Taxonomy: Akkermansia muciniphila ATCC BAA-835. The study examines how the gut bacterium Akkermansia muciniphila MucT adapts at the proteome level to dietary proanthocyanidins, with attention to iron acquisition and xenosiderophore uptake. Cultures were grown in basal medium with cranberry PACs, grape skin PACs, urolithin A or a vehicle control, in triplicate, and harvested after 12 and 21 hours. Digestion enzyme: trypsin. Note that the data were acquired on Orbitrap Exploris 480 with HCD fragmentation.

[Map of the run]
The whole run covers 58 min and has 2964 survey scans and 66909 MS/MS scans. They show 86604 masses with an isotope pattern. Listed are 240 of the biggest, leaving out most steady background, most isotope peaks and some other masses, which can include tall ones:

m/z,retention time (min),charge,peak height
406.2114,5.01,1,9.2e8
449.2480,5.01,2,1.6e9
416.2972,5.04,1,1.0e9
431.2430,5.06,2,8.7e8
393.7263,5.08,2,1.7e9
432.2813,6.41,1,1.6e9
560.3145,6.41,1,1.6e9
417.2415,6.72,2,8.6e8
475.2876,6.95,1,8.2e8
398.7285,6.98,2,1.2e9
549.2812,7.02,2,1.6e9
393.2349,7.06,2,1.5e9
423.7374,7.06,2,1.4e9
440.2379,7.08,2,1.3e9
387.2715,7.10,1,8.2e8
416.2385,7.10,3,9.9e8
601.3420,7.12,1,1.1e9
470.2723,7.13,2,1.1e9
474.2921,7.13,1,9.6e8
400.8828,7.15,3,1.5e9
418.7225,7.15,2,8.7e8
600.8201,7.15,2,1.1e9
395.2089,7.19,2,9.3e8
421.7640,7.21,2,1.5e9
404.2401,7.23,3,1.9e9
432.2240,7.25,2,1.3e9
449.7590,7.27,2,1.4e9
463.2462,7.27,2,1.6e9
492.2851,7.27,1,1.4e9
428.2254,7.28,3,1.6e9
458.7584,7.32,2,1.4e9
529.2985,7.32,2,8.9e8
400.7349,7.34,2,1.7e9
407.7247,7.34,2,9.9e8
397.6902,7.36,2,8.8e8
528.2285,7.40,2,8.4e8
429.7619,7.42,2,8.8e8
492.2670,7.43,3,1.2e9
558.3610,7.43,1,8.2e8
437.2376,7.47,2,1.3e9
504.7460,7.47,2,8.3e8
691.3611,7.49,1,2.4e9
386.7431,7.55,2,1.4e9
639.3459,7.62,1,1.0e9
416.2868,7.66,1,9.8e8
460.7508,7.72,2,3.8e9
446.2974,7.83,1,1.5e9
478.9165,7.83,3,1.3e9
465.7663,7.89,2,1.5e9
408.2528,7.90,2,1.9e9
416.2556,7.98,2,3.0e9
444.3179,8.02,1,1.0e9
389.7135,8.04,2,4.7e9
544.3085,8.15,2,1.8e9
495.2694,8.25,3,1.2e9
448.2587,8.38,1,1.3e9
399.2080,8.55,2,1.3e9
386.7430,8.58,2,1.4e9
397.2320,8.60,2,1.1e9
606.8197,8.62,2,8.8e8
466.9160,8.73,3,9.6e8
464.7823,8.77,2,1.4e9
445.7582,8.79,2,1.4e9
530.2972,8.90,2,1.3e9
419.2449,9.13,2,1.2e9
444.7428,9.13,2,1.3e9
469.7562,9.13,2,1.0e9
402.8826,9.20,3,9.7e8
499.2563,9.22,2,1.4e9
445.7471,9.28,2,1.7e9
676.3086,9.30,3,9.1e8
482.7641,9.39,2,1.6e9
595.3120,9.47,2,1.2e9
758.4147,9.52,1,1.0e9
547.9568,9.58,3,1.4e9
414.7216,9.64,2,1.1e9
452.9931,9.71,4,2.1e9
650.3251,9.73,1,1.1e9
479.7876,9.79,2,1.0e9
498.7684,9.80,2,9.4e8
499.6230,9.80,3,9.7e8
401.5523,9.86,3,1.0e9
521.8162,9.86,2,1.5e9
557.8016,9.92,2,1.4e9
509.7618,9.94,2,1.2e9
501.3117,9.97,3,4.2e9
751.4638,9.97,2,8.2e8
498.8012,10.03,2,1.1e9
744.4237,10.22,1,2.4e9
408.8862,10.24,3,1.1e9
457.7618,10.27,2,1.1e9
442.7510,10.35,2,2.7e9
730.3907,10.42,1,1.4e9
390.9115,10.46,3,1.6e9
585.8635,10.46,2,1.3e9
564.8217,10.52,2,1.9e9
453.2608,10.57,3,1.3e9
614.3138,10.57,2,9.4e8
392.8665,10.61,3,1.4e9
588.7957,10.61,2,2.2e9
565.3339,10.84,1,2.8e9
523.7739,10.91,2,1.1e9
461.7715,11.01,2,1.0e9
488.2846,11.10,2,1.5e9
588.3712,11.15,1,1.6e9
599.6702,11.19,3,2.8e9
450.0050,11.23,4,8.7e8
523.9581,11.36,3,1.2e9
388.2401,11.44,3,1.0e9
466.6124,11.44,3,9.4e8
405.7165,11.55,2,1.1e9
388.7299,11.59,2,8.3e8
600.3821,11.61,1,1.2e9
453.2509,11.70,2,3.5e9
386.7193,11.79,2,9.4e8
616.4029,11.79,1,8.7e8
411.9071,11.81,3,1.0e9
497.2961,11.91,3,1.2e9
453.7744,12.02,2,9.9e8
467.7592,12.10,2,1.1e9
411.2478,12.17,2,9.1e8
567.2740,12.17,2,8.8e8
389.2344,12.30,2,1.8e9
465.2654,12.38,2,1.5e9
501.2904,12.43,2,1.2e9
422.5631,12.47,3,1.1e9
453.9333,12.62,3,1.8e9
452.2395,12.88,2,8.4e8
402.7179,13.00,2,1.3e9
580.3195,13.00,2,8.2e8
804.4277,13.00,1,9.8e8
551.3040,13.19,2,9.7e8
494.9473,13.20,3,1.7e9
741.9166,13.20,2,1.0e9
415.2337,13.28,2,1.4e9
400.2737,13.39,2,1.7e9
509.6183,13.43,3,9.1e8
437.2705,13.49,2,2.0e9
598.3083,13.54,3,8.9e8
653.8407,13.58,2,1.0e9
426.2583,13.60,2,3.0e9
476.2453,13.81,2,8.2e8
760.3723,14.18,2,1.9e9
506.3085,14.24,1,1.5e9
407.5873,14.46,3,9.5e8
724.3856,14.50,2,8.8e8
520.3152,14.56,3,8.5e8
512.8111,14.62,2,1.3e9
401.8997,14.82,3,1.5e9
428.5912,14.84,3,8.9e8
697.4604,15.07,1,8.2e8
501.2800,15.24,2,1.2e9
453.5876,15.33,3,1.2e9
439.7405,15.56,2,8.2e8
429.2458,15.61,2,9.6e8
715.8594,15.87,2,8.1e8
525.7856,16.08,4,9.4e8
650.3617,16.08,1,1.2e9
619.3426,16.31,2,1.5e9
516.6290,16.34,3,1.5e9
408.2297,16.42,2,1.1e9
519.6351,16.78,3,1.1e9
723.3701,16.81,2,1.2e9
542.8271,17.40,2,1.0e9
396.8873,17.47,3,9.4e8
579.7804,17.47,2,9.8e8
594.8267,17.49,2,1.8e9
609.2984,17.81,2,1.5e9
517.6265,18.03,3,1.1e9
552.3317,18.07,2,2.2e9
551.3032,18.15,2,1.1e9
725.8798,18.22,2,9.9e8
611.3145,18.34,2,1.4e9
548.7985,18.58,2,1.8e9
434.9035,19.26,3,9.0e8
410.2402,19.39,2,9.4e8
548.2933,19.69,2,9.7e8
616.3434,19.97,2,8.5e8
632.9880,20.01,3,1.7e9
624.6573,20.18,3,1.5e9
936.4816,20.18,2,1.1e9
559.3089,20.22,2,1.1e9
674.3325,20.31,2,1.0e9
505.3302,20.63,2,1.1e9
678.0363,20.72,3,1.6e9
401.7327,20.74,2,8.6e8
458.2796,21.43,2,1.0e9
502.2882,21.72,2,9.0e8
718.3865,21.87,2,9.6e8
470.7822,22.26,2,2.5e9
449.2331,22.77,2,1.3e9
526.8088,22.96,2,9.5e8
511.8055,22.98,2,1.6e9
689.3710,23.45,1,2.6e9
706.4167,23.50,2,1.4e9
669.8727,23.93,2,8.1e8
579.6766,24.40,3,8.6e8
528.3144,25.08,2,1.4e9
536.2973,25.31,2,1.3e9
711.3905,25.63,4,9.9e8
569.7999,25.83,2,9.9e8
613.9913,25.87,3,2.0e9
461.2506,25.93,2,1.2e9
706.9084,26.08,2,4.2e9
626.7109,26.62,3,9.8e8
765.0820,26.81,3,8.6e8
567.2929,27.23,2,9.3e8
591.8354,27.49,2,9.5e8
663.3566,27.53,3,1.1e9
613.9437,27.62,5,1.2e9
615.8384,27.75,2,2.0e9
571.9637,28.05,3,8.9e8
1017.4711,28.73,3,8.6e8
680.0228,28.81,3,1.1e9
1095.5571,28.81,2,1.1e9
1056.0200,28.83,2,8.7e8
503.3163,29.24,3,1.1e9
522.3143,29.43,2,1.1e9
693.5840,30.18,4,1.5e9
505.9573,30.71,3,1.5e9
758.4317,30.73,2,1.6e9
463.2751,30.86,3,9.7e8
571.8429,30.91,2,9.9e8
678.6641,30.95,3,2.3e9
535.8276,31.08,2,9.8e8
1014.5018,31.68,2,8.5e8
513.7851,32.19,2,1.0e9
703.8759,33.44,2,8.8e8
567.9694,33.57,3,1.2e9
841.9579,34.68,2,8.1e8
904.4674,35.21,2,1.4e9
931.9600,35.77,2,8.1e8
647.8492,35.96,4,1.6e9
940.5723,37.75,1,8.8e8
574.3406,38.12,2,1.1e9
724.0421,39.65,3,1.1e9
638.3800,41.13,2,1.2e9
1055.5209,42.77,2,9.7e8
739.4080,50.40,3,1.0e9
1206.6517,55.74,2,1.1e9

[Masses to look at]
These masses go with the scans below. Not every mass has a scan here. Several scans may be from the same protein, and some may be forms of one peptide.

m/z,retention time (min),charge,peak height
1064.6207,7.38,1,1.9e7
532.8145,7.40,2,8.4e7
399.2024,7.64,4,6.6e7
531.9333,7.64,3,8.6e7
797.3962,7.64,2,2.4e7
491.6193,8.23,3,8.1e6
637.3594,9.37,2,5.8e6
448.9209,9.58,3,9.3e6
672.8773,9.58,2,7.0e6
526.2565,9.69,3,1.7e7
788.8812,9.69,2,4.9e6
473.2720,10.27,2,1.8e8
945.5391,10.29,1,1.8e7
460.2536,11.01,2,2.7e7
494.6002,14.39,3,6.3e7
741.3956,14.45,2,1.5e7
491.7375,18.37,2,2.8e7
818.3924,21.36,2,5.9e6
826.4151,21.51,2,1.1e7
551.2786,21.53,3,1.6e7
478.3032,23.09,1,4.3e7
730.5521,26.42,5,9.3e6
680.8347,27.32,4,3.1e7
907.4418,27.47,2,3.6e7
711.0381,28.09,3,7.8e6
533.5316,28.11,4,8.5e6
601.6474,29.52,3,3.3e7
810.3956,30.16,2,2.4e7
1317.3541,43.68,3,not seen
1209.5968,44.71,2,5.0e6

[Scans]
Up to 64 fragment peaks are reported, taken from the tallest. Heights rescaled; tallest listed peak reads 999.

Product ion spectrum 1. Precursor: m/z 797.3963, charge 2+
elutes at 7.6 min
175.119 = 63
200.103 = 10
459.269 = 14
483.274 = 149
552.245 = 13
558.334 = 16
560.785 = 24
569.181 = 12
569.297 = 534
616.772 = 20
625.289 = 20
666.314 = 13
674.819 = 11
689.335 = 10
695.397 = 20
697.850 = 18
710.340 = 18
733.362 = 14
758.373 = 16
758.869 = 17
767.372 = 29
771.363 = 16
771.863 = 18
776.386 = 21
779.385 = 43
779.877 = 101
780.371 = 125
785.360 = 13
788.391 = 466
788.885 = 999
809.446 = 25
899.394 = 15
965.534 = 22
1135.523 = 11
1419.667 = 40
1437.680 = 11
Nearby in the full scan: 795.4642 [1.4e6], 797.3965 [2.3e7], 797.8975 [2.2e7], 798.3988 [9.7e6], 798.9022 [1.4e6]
Sequence: QAAADGDRNHVNVAR - 99%
Assignments: 175.119 (y1), 459.269 (y4), 558.334 (y5), 695.397 (y6), 809.446 (y7), 965.534 (y8), 483.274 (y8^2), 569.297 (y10^2), 697.850 (y13^2), 733.362 (y14^2), 200.103 (b2), 785.360 (b8), 899.394 (b9), 1135.523 (b11), 625.289 (b12^2), 674.819 (b13^2), 1419.667 (b14), 710.340 (b14^2), 560.785 (y10-NH3^2), 689.335 (y13-NH3^2), 616.772 (b12-NH3^2), 666.314 (b13-NH3^2), 788.391 (parent-H2O^2), 788.885 (parent-NH3^2)

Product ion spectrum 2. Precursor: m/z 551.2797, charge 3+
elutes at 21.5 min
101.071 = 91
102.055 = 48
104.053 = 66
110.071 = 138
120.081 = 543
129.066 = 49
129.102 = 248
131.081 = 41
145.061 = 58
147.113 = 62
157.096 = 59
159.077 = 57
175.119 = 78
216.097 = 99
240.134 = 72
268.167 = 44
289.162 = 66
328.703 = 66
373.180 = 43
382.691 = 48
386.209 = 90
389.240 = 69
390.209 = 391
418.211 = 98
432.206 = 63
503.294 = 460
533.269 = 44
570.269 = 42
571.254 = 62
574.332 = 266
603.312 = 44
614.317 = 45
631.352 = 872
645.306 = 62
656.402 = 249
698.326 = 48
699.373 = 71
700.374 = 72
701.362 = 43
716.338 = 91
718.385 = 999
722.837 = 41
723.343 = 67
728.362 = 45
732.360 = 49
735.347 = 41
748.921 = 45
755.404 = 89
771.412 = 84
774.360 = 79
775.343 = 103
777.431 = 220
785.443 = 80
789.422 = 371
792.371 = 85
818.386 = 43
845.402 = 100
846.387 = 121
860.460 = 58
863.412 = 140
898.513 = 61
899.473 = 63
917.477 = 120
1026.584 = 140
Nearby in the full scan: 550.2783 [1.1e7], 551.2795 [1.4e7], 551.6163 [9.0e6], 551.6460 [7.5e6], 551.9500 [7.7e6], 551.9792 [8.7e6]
Sequence: QKEMAFGAASGALTNR - 99%
Assignments: 175.119 (y1), 289.162 (y2), 390.209 (y3), 503.294 (y4), 574.332 (y5), 631.352 (y6), 718.385 (y7), 789.422 (y8), 860.460 (y9), 917.477 (y10), 735.347 (b6), 792.371 (b7), 863.412 (b8), 432.206 (b8^2), 373.180 (y3-NH3), 700.374 (y7-H2O), 701.362 (y7-NH3), 771.412 (y8-H2O), 899.473 (y10-H2O), 240.134 (b2-NH3), 120.081 (b2-H2O^2), 570.269 (b5-H2O), 571.254 (b5-NH3), 774.360 (b7-H2O), 775.343 (b7-NH3), 845.402 (b8-H2O), 846.387 (b8-NH3), 101.071 (a1), 129.066 (int. GA), 131.081 (int. AS-CO), 145.061 (int. SG), 159.077 (int. AS), 216.097 (int. TN), 102.055 (immonium E), 104.053 (immonium M)
Probably mixed in: VGVDQKGAIEPAVLEK (3+), giving 147.113 (y1), 157.096 (b2), 389.240 (y3), 656.402 (y6), 755.404 (b8), 785.443 (y7), 1026.584 (y10)

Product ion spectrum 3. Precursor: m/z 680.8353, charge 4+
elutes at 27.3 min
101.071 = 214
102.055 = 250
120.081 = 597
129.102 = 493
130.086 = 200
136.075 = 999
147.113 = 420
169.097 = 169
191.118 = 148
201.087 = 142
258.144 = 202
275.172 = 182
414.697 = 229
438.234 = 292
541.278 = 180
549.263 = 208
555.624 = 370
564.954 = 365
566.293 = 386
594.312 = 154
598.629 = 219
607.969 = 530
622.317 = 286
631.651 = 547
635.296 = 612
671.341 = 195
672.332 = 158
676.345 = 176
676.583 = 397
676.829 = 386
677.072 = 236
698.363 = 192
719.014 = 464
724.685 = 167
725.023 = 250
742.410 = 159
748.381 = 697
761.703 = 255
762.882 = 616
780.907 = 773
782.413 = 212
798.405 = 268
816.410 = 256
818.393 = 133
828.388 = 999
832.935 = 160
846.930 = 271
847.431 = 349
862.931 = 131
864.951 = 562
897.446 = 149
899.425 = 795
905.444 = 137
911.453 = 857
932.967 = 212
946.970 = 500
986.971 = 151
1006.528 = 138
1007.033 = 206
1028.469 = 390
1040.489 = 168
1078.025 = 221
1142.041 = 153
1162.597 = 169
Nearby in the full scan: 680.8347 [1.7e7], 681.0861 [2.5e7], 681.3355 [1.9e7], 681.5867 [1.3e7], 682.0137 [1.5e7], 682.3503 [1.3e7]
Sequence: FRMAELYEARKEPAEAFDQYQK - 99%
Assignments: 147.113 (y1), 275.172 (y2), 438.234 (y3), 566.293 (y4), 828.388 (y6), 414.697 (y6^2), 899.425 (y7), 1028.469 (y8), 905.444 (y15^2), 986.971 (y16^2), 635.296 (b5), 748.381 (b6), 911.453 (b7), 1040.489 (b8), 698.363 (b11^2), 762.882 (b12^2), 541.278 (b13^3), 846.930 (b14^2), 564.954 (b14^3), 607.969 (b15^3), 946.970 (b16^2), 631.651 (b16^3), 1078.025 (b18^2), 719.014 (b18^3), 1142.041 (b19^2), 761.703 (b19^3), 129.102 (y1-H2O), 130.086 (y1-NH3), 258.144 (y2-NH3), 549.263 (y4-NH3), 676.583 (parent-NH3^4), 169.097 (int. PA), 201.087 (int. AE), 101.071 (immonium Q), 102.055 (immonium E), 120.081 (immonium F), 136.075 (immonium Y), 676.829 (parent-NH3^4 M+1), 847.431 (b14^2 M+1)

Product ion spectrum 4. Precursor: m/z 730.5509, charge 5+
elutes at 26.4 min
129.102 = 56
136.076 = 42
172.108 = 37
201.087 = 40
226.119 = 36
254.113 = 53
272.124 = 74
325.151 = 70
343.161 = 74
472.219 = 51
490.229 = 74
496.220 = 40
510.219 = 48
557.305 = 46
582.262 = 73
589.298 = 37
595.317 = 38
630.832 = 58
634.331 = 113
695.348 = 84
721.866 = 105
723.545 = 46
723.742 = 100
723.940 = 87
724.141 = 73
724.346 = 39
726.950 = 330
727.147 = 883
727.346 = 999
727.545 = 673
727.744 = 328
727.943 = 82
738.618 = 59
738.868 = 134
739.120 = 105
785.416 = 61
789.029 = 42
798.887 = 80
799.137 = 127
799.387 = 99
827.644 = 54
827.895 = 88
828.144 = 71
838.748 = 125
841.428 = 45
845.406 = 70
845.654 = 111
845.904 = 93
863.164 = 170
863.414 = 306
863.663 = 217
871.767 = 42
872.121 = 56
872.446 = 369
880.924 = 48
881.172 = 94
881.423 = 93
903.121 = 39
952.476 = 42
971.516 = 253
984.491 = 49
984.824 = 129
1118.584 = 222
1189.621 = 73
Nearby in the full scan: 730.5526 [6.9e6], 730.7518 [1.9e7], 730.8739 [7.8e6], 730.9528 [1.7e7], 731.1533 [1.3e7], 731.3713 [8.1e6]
Sequence: QAAADGDRNHVNVARAQEAYEDYLQRYPNSAR - 60%
Assignments: 634.331 (y10^2), 838.748 (y21^3), 871.767 (y22^3), 952.476 (b18^2), 254.113 (b3-NH3), 325.151 (b4-NH3), 496.220 (b6-H2O), 510.219 (b10-NH3^2), 172.108 (a2), 726.950 (parent-H2O^5), 727.147 (parent-NH3^5), 136.076 (immonium Y), 727.346 (parent-NH3^5 M+1), 727.545 (parent-NH3^5 M+2), 727.744 (parent-NH3^5 M+3)
Probably mixed in: EAAAFVSDISSHVK (2+), giving 201.087 (b2), 272.124 (b3), 343.161 (b4), 490.229 (b5), 557.305 (y5), 589.298 (b6), 785.416 (y7), 872.446 (y8), 971.516 (y9), 1118.584 (y10), 1189.621 (y11)

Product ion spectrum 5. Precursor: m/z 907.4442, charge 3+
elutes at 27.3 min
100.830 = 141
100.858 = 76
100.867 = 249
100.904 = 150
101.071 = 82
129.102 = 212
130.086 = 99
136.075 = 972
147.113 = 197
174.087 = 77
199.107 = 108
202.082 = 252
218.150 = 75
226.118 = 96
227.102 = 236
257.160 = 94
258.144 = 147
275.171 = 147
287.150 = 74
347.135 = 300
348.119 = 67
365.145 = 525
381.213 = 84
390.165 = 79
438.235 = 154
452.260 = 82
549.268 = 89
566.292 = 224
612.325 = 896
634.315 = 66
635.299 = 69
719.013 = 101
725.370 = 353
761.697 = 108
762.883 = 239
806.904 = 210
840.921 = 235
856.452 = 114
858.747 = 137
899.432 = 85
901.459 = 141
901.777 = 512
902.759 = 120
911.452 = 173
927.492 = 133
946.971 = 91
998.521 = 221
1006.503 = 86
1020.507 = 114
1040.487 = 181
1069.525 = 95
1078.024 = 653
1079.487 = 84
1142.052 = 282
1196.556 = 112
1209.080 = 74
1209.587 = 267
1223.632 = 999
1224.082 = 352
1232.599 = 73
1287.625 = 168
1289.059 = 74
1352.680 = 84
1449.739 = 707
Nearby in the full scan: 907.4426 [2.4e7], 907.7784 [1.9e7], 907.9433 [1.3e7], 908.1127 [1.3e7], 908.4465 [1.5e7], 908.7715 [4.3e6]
Same neutral mass as scan 3, in a different charge state and at about the same time. The peaks in common include scan 3's b16^2, b18^2, b19^2, y1, y2, y3, y4 and y7.
Sequence: FRMAELYEARKEPAEAFDQYQK - 99%
Assignments: 147.113 (y1), 275.171 (y2), 438.235 (y3), 566.292 (y4), 899.432 (y7), 1196.556 (y10), 840.921 (y14^2), 1209.080 (y20^2), 635.299 (b5), 911.452 (b7), 1040.487 (b8), 634.315 (b10^2), 762.883 (b12^2), 946.971 (b16^2), 1020.507 (b17^2), 1078.024 (b18^2), 1142.052 (b19^2), 1287.625 (b21^2), 129.102 (y1-H2O), 130.086 (y1-NH3), 257.160 (y2-H2O), 258.144 (y2-NH3), 549.268 (y4-NH3), 287.150 (b2-NH3), 1069.525 (b18-NH3^2), 901.777 (parent-NH3^3), 101.071 (immonium Q), 136.075 (immonium Y)
Probably mixed in: NSYPEPQAAYQIAYAK (2+), giving 202.082 (b2), 218.150 (y2), 365.145 (b3), 381.213 (y3), 856.452 (y7), 927.492 (y8), 1352.680 (y12), 1449.739 (y13)

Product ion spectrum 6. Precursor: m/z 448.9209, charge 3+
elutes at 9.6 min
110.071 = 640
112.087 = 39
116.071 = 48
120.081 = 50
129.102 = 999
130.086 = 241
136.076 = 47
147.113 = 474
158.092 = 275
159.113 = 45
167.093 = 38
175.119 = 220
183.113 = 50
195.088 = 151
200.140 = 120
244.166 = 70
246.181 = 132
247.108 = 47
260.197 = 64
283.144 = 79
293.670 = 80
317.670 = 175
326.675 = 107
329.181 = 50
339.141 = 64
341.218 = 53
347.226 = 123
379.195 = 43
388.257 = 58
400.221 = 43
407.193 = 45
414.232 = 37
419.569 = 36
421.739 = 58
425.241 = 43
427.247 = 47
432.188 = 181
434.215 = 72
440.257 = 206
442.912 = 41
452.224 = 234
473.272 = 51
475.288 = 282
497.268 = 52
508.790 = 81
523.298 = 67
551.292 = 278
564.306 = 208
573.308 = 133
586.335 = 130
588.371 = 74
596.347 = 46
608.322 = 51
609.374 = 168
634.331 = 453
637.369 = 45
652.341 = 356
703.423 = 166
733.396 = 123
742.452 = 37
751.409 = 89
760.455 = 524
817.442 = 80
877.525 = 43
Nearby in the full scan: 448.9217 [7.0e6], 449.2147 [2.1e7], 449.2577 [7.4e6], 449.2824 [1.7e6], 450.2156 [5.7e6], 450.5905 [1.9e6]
Sequence: AKEAKNDLSGAIK - 99%
Assignments: 147.113 (y1), 260.197 (y2), 388.257 (y4), 475.288 (y5), 588.371 (y6), 817.442 (y8), 473.272 (y9^2), 508.790 (y10^2), 573.308 (y11^2), 425.241 (y12^3), 200.140 (b2), 329.181 (b3), 400.221 (b4), 379.195 (b7^2), 129.102 (y1-H2O), 130.086 (y1-NH3), 564.306 (y11-H2O^2), 183.113 (b2-NH3), 442.912 (parent-H2O^3)
Probably mixed in: HGGSIVTVK (2+), giving 195.088 (b2), 246.181 (y2), 339.141 (b4), 347.226 (y3), 452.224 (b5), 551.292 (b6), 652.341 (b7), 751.409 (b8), 760.455 (y8)

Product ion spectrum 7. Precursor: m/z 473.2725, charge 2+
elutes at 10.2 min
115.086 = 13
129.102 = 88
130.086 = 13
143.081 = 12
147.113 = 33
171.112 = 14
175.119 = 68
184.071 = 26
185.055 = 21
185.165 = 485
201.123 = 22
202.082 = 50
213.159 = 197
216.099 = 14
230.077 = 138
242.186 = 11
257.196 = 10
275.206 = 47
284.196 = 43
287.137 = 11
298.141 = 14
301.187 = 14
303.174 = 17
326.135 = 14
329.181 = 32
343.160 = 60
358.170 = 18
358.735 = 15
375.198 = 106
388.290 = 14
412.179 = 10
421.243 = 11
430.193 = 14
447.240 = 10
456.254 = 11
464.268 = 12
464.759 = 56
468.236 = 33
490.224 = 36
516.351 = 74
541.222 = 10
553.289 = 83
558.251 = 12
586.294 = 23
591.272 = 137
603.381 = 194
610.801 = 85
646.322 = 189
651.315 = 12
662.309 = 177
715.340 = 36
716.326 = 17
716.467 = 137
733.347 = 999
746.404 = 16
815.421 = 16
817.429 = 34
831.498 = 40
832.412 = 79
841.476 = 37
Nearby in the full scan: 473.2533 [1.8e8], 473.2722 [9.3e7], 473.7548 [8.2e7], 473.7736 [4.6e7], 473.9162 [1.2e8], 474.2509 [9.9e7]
Sequence: NDLSGAIKK - 99%
Assignments: 147.113 (y1), 275.206 (y2), 388.290 (y3), 516.351 (y5), 603.381 (y6), 716.467 (y7), 358.735 (y7^2), 831.498 (y8), 230.077 (b2), 343.160 (b3), 430.193 (b4), 558.251 (b6), 129.102 (y1-H2O), 130.086 (y1-NH3), 257.196 (y2-H2O), 326.135 (b3-NH3), 412.179 (b4-H2O), 541.222 (b6-NH3), 202.082 (a2), 464.268 (parent-H2O^2), 464.759 (parent-NH3^2), 216.099 (int. SGA), 329.181 (int. LSGA)
Probably mixed in: LVAATDAER (2+), giving 175.119 (y1), 213.159 (b2), 284.196 (b3), 375.198 (y3), 490.224 (y4), 591.272 (y5), 662.309 (y6), 733.347 (y7), 832.412 (y8)

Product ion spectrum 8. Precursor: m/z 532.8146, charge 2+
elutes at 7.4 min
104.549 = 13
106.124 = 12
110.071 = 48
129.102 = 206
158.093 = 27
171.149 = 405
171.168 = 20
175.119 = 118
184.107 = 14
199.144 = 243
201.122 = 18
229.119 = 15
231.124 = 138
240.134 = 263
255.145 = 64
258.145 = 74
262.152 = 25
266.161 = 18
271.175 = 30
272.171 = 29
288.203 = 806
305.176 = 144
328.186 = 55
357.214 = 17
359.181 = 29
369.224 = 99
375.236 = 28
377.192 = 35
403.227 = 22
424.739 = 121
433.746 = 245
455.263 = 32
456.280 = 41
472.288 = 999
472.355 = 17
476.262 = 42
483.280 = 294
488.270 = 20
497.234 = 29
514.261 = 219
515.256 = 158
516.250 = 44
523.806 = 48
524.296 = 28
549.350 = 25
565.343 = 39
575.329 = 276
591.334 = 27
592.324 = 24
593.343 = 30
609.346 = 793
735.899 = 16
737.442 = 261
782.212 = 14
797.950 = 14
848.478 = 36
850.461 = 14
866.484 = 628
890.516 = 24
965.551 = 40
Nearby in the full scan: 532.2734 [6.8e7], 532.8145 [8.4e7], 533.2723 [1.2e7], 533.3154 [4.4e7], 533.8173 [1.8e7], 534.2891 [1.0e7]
Sequence: VVEKHPLSR - 99%
Assignments: 175.119 (y1), 262.152 (y2), 375.236 (y3), 472.288 (y4), 609.346 (y5), 305.176 (y5^2), 737.442 (y6), 369.224 (y6^2), 866.484 (y7), 433.746 (y7^2), 965.551 (y8), 483.280 (y8^2), 199.144 (b2), 328.186 (b3), 456.280 (b4), 593.343 (b5), 890.516 (b8), 158.093 (y1-NH3), 455.263 (y4-NH3), 591.334 (y5-H2O), 592.324 (y5-NH3), 848.478 (y7-H2O), 424.739 (y7-H2O^2), 575.329 (b5-H2O), 171.149 (a2), 565.343 (a5), 523.806 (parent-H2O^2), 524.296 (parent-NH3^2), 201.122 (int. LS), 229.119 (int. VE), 240.134 (int. EK-H2O), 258.145 (int. EK), 266.161 (int. KH), 357.214 (int. VEK), 110.071 (immonium H)

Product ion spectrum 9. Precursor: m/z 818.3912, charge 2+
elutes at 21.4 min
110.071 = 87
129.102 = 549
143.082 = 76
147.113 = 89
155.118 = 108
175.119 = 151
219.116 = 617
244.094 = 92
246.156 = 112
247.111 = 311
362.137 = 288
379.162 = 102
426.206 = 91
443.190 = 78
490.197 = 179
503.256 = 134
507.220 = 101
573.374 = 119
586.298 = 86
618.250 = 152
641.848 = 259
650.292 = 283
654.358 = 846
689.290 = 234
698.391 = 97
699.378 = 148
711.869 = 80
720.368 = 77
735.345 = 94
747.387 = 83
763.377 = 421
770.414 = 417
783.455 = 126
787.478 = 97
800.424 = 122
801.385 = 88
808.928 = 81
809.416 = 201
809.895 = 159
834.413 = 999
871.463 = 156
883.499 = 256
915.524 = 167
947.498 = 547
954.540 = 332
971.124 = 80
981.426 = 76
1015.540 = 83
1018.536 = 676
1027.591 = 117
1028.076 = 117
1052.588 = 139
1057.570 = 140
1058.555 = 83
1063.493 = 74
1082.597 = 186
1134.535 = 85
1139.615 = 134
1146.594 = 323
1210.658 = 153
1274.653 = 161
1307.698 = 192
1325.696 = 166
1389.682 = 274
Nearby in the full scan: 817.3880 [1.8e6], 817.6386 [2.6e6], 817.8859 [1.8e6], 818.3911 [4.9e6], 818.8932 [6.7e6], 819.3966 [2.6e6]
Sequence: M(ox)VDQQAIALM(ox)QEAR - 90%
Assignments: 175.119 (y1), 246.156 (y2), 503.256 (y4), 650.292 (y5), 763.377 (y6), 834.413 (y7), 947.498 (y8), 1018.536 (y9), 1146.594 (y10), 1274.653 (y11), 1389.682 (y12), 247.111 (b2), 362.137 (b3), 490.197 (b4), 618.250 (b5), 689.290 (b6), 586.298 (y5-CH4SO), 699.378 (y6-CH4SO), 770.414 (y7-CH4SO), 883.499 (y8-CH4SO), 954.540 (y9-CH4SO), 1082.597 (y10-CH4SO), 809.416 (b8-CH4SO), 219.116 (a2), 244.094 (int. DQ), 443.190 (int. DQQA)
Probably mixed in: AAADPASHQVDIALTR (2+), giving 143.082 (b2), 573.374 (y5), 915.524 (y8), 1052.588 (y9), 1139.615 (y10), 1210.658 (y11), 1307.698 (y12)

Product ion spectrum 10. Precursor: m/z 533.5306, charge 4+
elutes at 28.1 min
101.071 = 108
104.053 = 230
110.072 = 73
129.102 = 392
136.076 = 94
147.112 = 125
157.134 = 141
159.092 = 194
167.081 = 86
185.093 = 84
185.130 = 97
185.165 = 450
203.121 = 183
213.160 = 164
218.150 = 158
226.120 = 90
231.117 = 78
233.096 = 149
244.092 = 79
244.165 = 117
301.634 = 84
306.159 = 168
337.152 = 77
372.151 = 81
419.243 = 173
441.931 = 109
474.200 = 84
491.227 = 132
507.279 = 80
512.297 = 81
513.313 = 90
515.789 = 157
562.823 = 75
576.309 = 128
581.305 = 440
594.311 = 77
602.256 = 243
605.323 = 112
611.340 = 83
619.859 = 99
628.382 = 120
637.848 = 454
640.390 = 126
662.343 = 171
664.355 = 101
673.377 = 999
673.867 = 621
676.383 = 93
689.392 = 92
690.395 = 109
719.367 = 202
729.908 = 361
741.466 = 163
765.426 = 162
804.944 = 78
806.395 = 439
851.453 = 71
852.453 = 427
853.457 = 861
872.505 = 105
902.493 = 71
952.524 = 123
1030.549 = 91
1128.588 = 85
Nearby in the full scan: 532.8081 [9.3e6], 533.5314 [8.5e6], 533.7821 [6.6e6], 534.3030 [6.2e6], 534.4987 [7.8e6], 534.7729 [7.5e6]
Sequence: MVDQQAIALMQEARAKEAK - 99%
Assignments: 147.112 (y1), 218.150 (y2), 902.493 (y8), 1030.549 (y9), 515.789 (y9^2), 581.305 (y10^2), 637.848 (y11^2), 673.377 (y12^2), 729.908 (y13^2), 765.426 (y14^2), 231.117 (b2), 474.200 (b4), 602.256 (b5), 662.343 (b18^3), 129.102 (y1-H2O), 507.279 (y9-NH3^2), 664.355 (y12-H2O^2), 203.121 (a2), 372.151 (int. DQQ), 101.071 (immonium Q), 104.053 (immonium M)

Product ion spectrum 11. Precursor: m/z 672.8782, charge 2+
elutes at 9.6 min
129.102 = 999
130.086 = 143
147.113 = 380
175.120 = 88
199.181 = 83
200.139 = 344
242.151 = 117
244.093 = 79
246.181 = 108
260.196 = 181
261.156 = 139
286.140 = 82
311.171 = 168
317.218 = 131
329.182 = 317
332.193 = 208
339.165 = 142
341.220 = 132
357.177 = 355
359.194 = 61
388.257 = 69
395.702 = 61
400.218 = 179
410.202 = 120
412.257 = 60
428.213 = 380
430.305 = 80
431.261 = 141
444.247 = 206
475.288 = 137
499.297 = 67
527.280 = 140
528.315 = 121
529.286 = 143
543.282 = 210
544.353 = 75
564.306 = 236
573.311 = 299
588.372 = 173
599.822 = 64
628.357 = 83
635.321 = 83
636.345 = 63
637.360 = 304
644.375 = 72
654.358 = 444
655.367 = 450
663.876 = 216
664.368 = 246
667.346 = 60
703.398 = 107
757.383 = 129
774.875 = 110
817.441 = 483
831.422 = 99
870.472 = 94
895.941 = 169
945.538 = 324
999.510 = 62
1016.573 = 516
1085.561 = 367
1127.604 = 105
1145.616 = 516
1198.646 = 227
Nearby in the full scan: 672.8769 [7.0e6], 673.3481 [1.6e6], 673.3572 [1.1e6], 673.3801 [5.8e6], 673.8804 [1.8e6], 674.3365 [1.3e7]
The same neutral mass as scan 6, in a different charge state and at about the same time. The peaks in common include that scan's b4, y1, y2, y4, y5, y6, y8 and y11^2.
Sequence: AKEAKNDLSGAIK - 99%
Assignments: 147.113 (y1), 260.196 (y2), 388.257 (y4), 475.288 (y5), 588.372 (y6), 703.398 (y7), 817.441 (y8), 945.538 (y9), 1016.573 (y10), 1145.616 (y11), 573.311 (y11^2), 637.360 (y12^2), 200.139 (b2), 329.182 (b3), 400.218 (b4), 528.315 (b5), 757.383 (b7), 870.472 (b8), 1085.561 (b11), 543.282 (b11^2), 1198.646 (b12), 599.822 (b12^2), 129.102 (y1-H2O), 130.086 (y1-NH3), 1127.604 (y11-H2O), 564.306 (y11-H2O^2), 628.357 (y12-H2O^2), 311.171 (b3-H2O), 663.876 (parent-H2O^2), 664.368 (parent-NH3^2), 242.151 (int. GAI)

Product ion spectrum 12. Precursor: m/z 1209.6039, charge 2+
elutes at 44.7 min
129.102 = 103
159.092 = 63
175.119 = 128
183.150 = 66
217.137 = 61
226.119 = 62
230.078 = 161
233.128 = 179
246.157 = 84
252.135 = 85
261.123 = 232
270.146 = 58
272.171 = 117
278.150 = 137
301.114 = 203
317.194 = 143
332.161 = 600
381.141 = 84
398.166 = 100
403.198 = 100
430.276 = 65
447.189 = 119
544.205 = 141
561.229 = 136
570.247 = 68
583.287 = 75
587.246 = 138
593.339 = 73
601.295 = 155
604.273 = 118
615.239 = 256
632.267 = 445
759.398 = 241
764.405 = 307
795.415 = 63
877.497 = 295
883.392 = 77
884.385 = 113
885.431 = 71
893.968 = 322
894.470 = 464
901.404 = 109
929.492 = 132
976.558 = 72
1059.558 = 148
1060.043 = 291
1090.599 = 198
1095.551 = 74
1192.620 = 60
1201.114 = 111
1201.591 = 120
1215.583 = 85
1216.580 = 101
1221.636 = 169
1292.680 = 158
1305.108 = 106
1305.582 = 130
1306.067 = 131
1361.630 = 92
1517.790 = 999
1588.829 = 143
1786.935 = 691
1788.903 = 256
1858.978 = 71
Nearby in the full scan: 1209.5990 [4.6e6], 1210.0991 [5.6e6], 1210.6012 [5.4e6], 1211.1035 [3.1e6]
Sequence: DNAPYAPTAPQAMNVLGNYLAAR - 99%
Assignments: 175.119 (y1), 246.157 (y2), 317.194 (y3), 430.276 (y4), 593.339 (y5), 764.405 (y7), 877.497 (y8), 976.558 (y9), 1090.599 (y10), 1221.636 (y11), 1292.680 (y12), 1517.790 (y14), 759.398 (y14^2), 1588.829 (y15), 1786.935 (y17), 893.968 (y17^2), 929.492 (y18^2), 230.078 (b2), 301.114 (b3), 398.166 (b4), 561.229 (b5), 632.267 (b6), 901.404 (b9), 381.141 (b4-NH3), 544.205 (b5-NH3), 615.239 (b6-NH3), 883.392 (b9-H2O), 884.385 (b9-NH3), 604.273 (a6), 226.119 (int. PQ), 233.128 (int. PY-CO), 252.135 (int. APT-H2O), 261.123 (int. PY), 270.146 (int. APT), 332.161 (int. APY), 403.198 (int. APYA), 601.295 (int. PYAPTA), 894.470 (y17^2 M+1)

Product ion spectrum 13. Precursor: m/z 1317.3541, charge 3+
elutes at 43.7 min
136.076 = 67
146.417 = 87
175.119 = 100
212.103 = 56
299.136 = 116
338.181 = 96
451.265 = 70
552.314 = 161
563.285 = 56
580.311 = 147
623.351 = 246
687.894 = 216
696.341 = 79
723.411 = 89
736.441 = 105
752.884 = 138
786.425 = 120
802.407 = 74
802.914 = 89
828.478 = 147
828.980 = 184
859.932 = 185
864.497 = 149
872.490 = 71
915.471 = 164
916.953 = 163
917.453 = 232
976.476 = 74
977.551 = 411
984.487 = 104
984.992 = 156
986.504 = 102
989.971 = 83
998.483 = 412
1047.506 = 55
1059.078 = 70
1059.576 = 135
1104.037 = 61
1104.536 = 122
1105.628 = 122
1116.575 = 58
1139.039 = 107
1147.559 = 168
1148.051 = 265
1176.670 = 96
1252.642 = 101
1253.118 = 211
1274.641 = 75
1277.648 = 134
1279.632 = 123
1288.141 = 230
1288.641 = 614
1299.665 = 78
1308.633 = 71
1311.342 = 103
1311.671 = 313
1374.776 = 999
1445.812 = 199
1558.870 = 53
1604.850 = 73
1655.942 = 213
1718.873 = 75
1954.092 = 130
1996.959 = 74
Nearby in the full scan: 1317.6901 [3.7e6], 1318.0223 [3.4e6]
Sequence: GRMKEAIEAYQNLVDNYPNSPLAPTAQLQIATLYR selected as M+1 - 90%
Assignments: 175.119 (y1), 338.181 (y2), 451.265 (y3), 552.314 (y4), 623.351 (y5), 736.441 (y6), 864.497 (y7), 1105.628 (y9), 1176.670 (y10), 1374.776 (y12), 687.894 (y12^2), 1445.812 (y13), 723.411 (y13^2), 1558.870 (y14), 1655.942 (y15), 828.478 (y15^2), 1954.092 (y18), 977.551 (y18^2), 1059.078 (y19^2), 786.425 (b7), 915.471 (b8), 986.504 (b9), 1277.648 (b11), 696.341 (b12^2), 752.884 (b13^2), 802.407 (b14^2), 1718.873 (b15), 859.932 (b15^2), 916.953 (b16^2), 998.483 (b17^2), 1104.037 (b19^2), 1147.559 (b20^2), 1288.141 (b23^2), 989.971 (b17-NH3^2), 1139.039 (b20-NH3^2), 1279.632 (b23-NH3^2), 1311.342 (parent-NH3^3), 212.103 (int. PN), 299.136 (int. PNS), 580.311 (int. PNSPLA), 136.076 (immonium Y), 802.914 (b14^2 M+1), 828.980 (y15^2 M+1), 917.453 (b16^2 M+1), 1059.576 (y19^2 M+1), 1104.536 (b19^2 M+1), 1148.051 (b20^2 M+1), 1288.641 (b23^2 M+1), 1311.671 (parent-NH3^3 M+1)

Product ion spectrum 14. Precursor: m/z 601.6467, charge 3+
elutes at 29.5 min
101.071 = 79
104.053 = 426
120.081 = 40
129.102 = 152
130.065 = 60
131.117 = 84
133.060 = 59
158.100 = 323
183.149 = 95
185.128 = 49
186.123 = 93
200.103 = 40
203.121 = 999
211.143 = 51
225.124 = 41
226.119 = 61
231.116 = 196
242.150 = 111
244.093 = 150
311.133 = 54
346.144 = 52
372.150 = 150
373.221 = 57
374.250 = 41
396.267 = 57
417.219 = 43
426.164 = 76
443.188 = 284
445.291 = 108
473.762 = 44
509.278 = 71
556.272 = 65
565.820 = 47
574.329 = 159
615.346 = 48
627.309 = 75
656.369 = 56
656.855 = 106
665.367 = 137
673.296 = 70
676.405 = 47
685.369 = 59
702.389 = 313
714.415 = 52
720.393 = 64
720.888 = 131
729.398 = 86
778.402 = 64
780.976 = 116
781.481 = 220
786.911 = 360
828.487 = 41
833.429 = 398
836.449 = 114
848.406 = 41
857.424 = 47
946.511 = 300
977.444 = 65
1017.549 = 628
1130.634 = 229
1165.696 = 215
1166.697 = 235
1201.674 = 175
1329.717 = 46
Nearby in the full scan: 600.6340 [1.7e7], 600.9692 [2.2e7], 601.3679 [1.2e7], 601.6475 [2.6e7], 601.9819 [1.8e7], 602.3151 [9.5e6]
Compared with scan 10, this peptide measures about 328.18 Da lighter. Shared peaks include that scan's b2. Moved by the same mass, divided by the ion's charge: scan 10's y8 to 574.329 (y5 here), y9 to 702.389 (y6 here), y10^2 to 417.219 (y7^2 here), y11^2 to 473.762 (y8^2 here), y12^2 to 509.278 (y9^2 here).
Sequence: MVDQQAIALMQEARAK - 99%
Assignments: 374.250 (y3), 445.291 (y4), 574.329 (y5), 702.389 (y6), 833.429 (y7), 417.219 (y7^2), 946.511 (y8), 473.762 (y8^2), 1017.549 (y9), 509.278 (y9^2), 1130.634 (y10), 565.820 (y10^2), 1201.674 (y11), 1329.717 (y12), 665.367 (y12^2), 729.398 (y13^2), 786.911 (y14^2), 836.449 (y15^2), 231.116 (b2), 346.144 (b3), 673.296 (b6), 857.424 (b8), 129.102 (y1-H2O), 685.369 (y6-NH3), 656.369 (y12-H2O^2), 656.855 (y12-NH3^2), 720.393 (y13-H2O^2), 720.888 (y13-NH3^2), 778.402 (y14-NH3^2), 203.121 (a2), 185.128 (int. AI), 200.103 (int. QA), 244.093 (int. DQ), 372.150 (int. DQQ), 443.188 (int. DQQA), 101.071 (immonium Q), 104.053 (immonium M)
Probably mixed in: IQPIGKPQILVLEPTR (3+), giving 242.150 (b2), 373.221 (y3), 615.346 (y5), 714.415 (y6), 1165.696 (y10)

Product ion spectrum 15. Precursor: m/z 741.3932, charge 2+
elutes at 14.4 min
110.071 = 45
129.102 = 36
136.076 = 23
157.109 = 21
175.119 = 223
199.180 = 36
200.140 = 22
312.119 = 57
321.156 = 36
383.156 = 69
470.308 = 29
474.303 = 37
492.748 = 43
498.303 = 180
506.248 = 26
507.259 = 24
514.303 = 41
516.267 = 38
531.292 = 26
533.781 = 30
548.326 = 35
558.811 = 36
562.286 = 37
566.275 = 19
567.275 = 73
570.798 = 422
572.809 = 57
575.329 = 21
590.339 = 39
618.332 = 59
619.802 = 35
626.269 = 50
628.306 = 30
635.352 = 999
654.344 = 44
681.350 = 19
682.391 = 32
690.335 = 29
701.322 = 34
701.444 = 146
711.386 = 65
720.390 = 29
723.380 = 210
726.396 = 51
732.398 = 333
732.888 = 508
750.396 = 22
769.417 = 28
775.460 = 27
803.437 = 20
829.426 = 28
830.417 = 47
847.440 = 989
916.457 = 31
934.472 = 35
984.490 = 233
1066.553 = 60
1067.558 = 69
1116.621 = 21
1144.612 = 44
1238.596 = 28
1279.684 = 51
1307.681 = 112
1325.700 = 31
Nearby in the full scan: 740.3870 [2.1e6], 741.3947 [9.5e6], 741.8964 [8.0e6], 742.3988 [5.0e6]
Sequence: LIDRHPDSPLYR - 90%
Assignments: 175.119 (y1), 984.490 (y8), 492.748 (y8^2), 570.798 (y9^2), 628.306 (y10^2), 498.303 (b4), 847.440 (b7), 934.472 (b8), 516.267 (b9^2), 1144.612 (b10), 572.809 (b10^2), 1307.681 (b11), 654.344 (b11^2), 157.109 (y1-H2O), 321.156 (y2-NH3), 531.292 (y4-NH3), 562.286 (y9-NH3^2), 1238.596 (y10-NH3), 619.802 (y10-NH3^2), 618.332 (b5-NH3), 829.426 (b7-H2O), 830.417 (b7-NH3), 916.457 (b8-H2O), 507.259 (b9-H2O^2), 199.180 (a2), 470.308 (a4), 1116.621 (a10), 1279.684 (a11), 732.888 (parent-NH3^2), 506.248 (int. DRHP), 110.071 (immonium H), 136.076 (immonium Y)

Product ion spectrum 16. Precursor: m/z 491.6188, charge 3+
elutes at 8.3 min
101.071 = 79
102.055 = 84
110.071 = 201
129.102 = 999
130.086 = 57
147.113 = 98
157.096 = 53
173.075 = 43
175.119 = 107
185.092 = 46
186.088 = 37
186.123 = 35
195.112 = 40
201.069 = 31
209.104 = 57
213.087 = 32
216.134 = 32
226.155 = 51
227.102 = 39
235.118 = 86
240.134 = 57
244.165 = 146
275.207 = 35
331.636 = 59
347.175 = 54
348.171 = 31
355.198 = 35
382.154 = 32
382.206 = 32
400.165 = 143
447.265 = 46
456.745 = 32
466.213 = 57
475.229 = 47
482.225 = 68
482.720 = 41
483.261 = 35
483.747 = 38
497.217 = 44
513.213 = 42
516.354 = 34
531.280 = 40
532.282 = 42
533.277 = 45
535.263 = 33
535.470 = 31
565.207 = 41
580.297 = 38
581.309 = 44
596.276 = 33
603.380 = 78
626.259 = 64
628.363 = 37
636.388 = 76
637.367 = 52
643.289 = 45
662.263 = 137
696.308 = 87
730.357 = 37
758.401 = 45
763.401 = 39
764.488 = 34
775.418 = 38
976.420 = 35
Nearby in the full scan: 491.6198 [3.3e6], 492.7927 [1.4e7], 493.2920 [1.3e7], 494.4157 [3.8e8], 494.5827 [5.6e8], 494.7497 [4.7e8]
Relative to scan 11, the neutral mass is about 128.09 Da heavier. The peaks in common include that scan's y1. Moved by the same mass, divided by the ion's charge: scan 11's y4 to 516.354 (y5 here), y5 to 603.380 (y6 here), y11^2 to 637.367 (y12^2 here).
Sequence: AKEAKNDLSGAIKK - 90%
Assignments: 147.113 (y1), 275.207 (y2), 516.354 (y5), 603.380 (y6), 637.367 (y12^2), 129.102 (y1-H2O), 130.086 (y1-NH3), 628.363 (y12-H2O^2), 382.206 (b4-H2O), 102.055 (immonium E)

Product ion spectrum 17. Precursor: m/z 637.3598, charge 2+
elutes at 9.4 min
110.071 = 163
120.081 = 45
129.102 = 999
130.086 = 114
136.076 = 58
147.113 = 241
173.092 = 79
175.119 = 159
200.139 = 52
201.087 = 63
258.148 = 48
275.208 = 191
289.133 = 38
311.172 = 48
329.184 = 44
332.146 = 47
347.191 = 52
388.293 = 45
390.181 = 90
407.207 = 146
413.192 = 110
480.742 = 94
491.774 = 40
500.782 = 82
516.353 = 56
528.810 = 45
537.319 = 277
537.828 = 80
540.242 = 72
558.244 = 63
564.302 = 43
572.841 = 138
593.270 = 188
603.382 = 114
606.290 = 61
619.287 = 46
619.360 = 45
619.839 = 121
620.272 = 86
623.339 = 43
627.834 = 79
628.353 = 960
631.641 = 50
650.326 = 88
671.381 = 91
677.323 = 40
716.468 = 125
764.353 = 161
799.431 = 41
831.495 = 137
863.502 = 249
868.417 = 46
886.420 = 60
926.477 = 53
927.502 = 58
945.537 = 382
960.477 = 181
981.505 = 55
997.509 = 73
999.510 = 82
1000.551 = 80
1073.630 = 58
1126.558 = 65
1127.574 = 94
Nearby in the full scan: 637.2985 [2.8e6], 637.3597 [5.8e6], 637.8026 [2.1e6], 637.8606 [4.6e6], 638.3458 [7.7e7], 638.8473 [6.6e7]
Against scan 16, the neutral mass is about 199.13 Da lighter. Shared peaks include that scan's y1, y2, y5 and y6.
Sequence: EAKNDLSGAIKK - 99%
Assignments: 147.113 (y1), 275.208 (y2), 388.293 (y3), 516.353 (y5), 603.382 (y6), 716.468 (y7), 831.495 (y8), 945.537 (y9), 1073.630 (y10), 537.319 (y10^2), 572.841 (y11^2), 201.087 (b2), 329.184 (b3), 558.244 (b5), 886.420 (b9), 999.510 (b10), 564.302 (b11^2), 129.102 (y1-H2O), 130.086 (y1-NH3), 528.810 (y10-NH3^2), 311.172 (b3-H2O), 540.242 (b5-H2O), 868.417 (b9-H2O), 981.505 (b10-H2O), 173.092 (a2), 628.353 (parent-H2O^2), 200.139 (int. AK)
Probably mixed in: RYSKDLYAEK (2+), giving 347.191 (y3), 623.339 (y5), 650.326 (b5), 926.477 (b7), 997.509 (b8), 1126.558 (b9)

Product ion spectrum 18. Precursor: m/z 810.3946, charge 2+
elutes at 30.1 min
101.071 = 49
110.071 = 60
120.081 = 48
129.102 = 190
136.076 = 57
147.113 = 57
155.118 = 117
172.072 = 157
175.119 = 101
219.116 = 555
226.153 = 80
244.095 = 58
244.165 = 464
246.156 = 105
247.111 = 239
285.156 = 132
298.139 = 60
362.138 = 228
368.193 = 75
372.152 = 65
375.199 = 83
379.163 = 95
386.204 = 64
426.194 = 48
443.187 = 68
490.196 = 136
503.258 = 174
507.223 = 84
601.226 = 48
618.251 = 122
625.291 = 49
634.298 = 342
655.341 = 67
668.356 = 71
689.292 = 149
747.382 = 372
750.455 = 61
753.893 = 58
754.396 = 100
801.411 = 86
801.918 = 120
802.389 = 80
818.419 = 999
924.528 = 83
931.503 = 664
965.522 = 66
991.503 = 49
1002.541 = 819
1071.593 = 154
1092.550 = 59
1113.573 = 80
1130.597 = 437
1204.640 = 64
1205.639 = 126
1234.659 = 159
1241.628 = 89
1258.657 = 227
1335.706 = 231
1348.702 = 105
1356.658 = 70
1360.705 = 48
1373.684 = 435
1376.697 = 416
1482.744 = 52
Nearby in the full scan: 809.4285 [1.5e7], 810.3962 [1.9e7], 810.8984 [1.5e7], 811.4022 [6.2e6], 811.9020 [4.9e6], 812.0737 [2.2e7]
Compared with scan 9, this peptide measures about 15.99 Da lighter. Shared peaks include that scan's b2, b3, b4, b5, b6, y1, y2 and y4. Moved by the same mass: that scan's y5 to 634.298, y6 to 747.382, y7 to 818.419, y8 to 931.503, y9 to 1002.541.
Sequence: M(ox)VDQQAIALMQEAR - 99%
Assignments: 175.119 (y1), 246.156 (y2), 375.199 (y3), 503.258 (y4), 634.298 (y5), 747.382 (y6), 818.419 (y7), 931.503 (y8), 1002.541 (y9), 1130.597 (y10), 1258.657 (y11), 1373.684 (y12), 247.111 (b2), 362.138 (b3), 490.196 (b4), 618.251 (b5), 689.292 (b6), 1113.573 (y10-NH3), 1241.628 (y11-NH3), 1356.658 (y12-NH3), 298.139 (b3-CH4SO), 601.226 (b5-NH3), 625.291 (b6-CH4SO), 219.116 (a2), 244.095 (int. DQ), 372.152 (int. DQQ), 443.187 (int. DQQA), 101.071 (immonium Q)

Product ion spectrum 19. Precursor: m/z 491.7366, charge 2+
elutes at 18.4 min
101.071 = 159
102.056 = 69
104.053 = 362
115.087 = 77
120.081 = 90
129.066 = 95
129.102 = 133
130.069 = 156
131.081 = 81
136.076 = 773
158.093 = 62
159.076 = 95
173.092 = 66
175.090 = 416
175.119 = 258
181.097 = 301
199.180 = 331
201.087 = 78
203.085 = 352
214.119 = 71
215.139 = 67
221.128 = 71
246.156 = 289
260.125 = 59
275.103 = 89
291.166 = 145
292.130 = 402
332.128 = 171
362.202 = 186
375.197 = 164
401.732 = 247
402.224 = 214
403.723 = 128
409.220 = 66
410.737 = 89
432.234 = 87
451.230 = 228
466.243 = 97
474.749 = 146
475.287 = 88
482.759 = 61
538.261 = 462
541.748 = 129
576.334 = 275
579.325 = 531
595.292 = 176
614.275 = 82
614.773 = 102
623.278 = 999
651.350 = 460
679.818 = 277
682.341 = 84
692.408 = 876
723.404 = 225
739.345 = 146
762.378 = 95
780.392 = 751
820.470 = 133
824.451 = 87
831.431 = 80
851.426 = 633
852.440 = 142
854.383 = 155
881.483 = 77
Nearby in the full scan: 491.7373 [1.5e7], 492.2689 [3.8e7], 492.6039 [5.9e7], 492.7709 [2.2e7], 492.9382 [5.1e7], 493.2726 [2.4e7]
Sequence: MAELYEAR - 99%
Assignments: 175.119 (y1), 246.156 (y2), 375.197 (y3), 538.261 (y4), 651.350 (y5), 780.392 (y6), 851.426 (y7), 203.085 (b2), 332.128 (b3), 158.093 (y1-NH3), 762.378 (y6-H2O), 175.090 (a2), 102.056 (immonium E), 104.053 (immonium M), 136.076 (immonium Y)

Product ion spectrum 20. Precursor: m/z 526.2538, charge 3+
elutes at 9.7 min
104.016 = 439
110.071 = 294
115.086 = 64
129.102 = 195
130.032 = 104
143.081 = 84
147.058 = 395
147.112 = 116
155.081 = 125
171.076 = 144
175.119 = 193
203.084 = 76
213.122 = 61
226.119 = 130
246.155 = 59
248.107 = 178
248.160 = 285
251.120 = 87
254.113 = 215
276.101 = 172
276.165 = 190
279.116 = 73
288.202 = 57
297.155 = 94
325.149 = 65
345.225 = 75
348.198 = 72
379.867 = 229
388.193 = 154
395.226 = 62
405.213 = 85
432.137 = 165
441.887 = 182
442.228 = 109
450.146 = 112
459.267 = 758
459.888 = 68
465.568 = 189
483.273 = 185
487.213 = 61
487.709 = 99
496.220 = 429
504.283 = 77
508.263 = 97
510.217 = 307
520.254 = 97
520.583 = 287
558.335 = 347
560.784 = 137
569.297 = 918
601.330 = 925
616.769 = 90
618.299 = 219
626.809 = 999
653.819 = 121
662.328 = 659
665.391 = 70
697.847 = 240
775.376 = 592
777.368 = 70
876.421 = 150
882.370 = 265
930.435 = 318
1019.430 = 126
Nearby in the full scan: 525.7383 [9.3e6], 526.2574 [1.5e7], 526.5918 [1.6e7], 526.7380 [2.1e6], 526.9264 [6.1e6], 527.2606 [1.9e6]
Against scan 1, the neutral mass is about 17.04 Da lighter. Recurring here: scan 1's y1, y4, y5, y8^2, y10^2 and y13^2. Shifted by that mass, divided by the ion's charge: that scan's b9 to 882.370, b12^2 to 616.769.
Sequence: (pyro)-QAAADGDRNHVNVAR - 90%
Assignments: 175.119 (y1), 246.155 (y2), 345.225 (y3), 459.267 (y4), 558.335 (y5), 348.198 (y6^2), 483.273 (y8^2), 569.297 (y10^2), 626.809 (y11^2), 662.328 (y12^2), 441.887 (y12^3), 697.847 (y13^2), 465.568 (y13^3), 254.113 (b3), 325.149 (b4), 882.370 (b9), 1019.430 (b10), 510.217 (b10^2), 616.769 (b12^2), 560.784 (y10-NH3^2), 618.299 (y11-NH3^2), 653.819 (y12-NH3^2), 155.081 (a2), 226.119 (a3), 297.155 (a4), 520.254 (parent-H2O^3), 520.583 (parent-NH3^3), 115.086 (int. AA-CO), 143.081 (int. AA), 110.071 (immonium H)

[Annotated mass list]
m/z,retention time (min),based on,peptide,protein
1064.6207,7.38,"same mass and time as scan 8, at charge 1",VVEKHPLSR,Tetratricopeptide TPR_2 repeat protein (B2UPH0)
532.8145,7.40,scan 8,VVEKHPLSR,Tetratricopeptide TPR_2 repeat protein (B2UPH0)
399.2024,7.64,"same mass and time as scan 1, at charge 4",QAAADGDRNHVNVAR,Tetratricopeptide TPR_2 repeat protein (B2UPH0)
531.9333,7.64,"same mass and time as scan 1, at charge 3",QAAADGDRNHVNVAR,Tetratricopeptide TPR_2 repeat protein (B2UPH0)
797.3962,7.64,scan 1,QAAADGDRNHVNVAR,Tetratricopeptide TPR_2 repeat protein (B2UPH0)
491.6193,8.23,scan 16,AKEAKNDLSGAIKK,Tetratricopeptide TPR_2 repeat protein (B2UPH0)
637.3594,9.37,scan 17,EAKNDLSGAIKK,Tetratricopeptide TPR_2 repeat protein (B2UPH0)
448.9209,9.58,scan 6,AKEAKNDLSGAIK,Tetratricopeptide TPR_2 repeat protein (B2UPH0)
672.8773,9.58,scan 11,AKEAKNDLSGAIK,Tetratricopeptide TPR_2 repeat protein (B2UPH0)
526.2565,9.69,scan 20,(pyro)-QAAADGDRNHVNVAR,Tetratricopeptide TPR_2 repeat protein (B2UPH0)
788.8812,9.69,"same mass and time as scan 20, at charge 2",(pyro)-QAAADGDRNHVNVAR,Tetratricopeptide TPR_2 repeat protein (B2UPH0)
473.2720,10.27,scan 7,NDLSGAIKK,Tetratricopeptide TPR_2 repeat protein (B2UPH0)
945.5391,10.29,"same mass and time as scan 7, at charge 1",NDLSGAIKK,Tetratricopeptide TPR_2 repeat protein (B2UPH0)
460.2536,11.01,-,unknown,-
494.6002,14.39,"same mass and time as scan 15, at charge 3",LIDRHPDSPLYR,Tetratricopeptide TPR_2 repeat protein (B2UPH0)
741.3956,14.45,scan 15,LIDRHPDSPLYR,Tetratricopeptide TPR_2 repeat protein (B2UPH0)
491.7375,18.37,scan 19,MAELYEAR,Tetratricopeptide TPR_2 repeat protein (B2UPH0)
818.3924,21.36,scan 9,M(ox)VDQQAIALM(ox)QEAR,Tetratricopeptide TPR_2 repeat protein (B2UPH0)
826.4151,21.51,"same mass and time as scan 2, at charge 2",QKEMAFGAASGALTNR,Tetratricopeptide TPR_2 repeat protein (B2UPH0)
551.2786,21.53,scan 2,QKEMAFGAASGALTNR,Tetratricopeptide TPR_2 repeat protein (B2UPH0)
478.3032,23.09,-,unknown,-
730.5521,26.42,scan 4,QAAADGDRNHVNVARAQEAYEDYLQRYPNSAR (uncertain),"Tetratricopeptide TPR_2 repeat protein (B2UPH0), if the peptide is right"
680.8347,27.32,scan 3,FRMAELYEARKEPAEAFDQYQK,Tetratricopeptide TPR_2 repeat protein (B2UPH0)
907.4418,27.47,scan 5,FRMAELYEARKEPAEAFDQYQK,Tetratricopeptide TPR_2 repeat protein (B2UPH0)
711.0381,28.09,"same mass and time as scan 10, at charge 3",MVDQQAIALMQEARAKEAK,Tetratricopeptide TPR_2 repeat protein (B2UPH0)
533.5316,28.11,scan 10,MVDQQAIALMQEARAKEAK,Tetratricopeptide TPR_2 repeat protein (B2UPH0)
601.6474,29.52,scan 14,MVDQQAIALMQEARAK,Tetratricopeptide TPR_2 repeat protein (B2UPH0)
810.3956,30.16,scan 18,M(ox)VDQQAIALMQEAR,Tetratricopeptide TPR_2 repeat protein (B2UPH0)
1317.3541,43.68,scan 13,GRMKEAIEAYQNLVDNYPNSPLAPTAQLQIATLYR selected as M+1,Tetratricopeptide TPR_2 repeat protein (B2UPH0)
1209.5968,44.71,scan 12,DNAPYAPTAPQAMNVLGNYLAAR,Tetratricopeptide TPR_2 repeat protein (B2UPH0)

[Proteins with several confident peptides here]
- Scans 1, 2, 3, 5, 6, 7, 8, 9, 10, 11, 12, 13, 14, 15, 16, 17, 18, 19 and 20: 15 peptides of Tetratricopeptide TPR_2 repeat protein (Amuc_0610, B2UPH0). These scans cover residues 35-62, 66-74, 81-114, 120-135 and 158-230 of its 316 residues. Scan 4 may belong here too.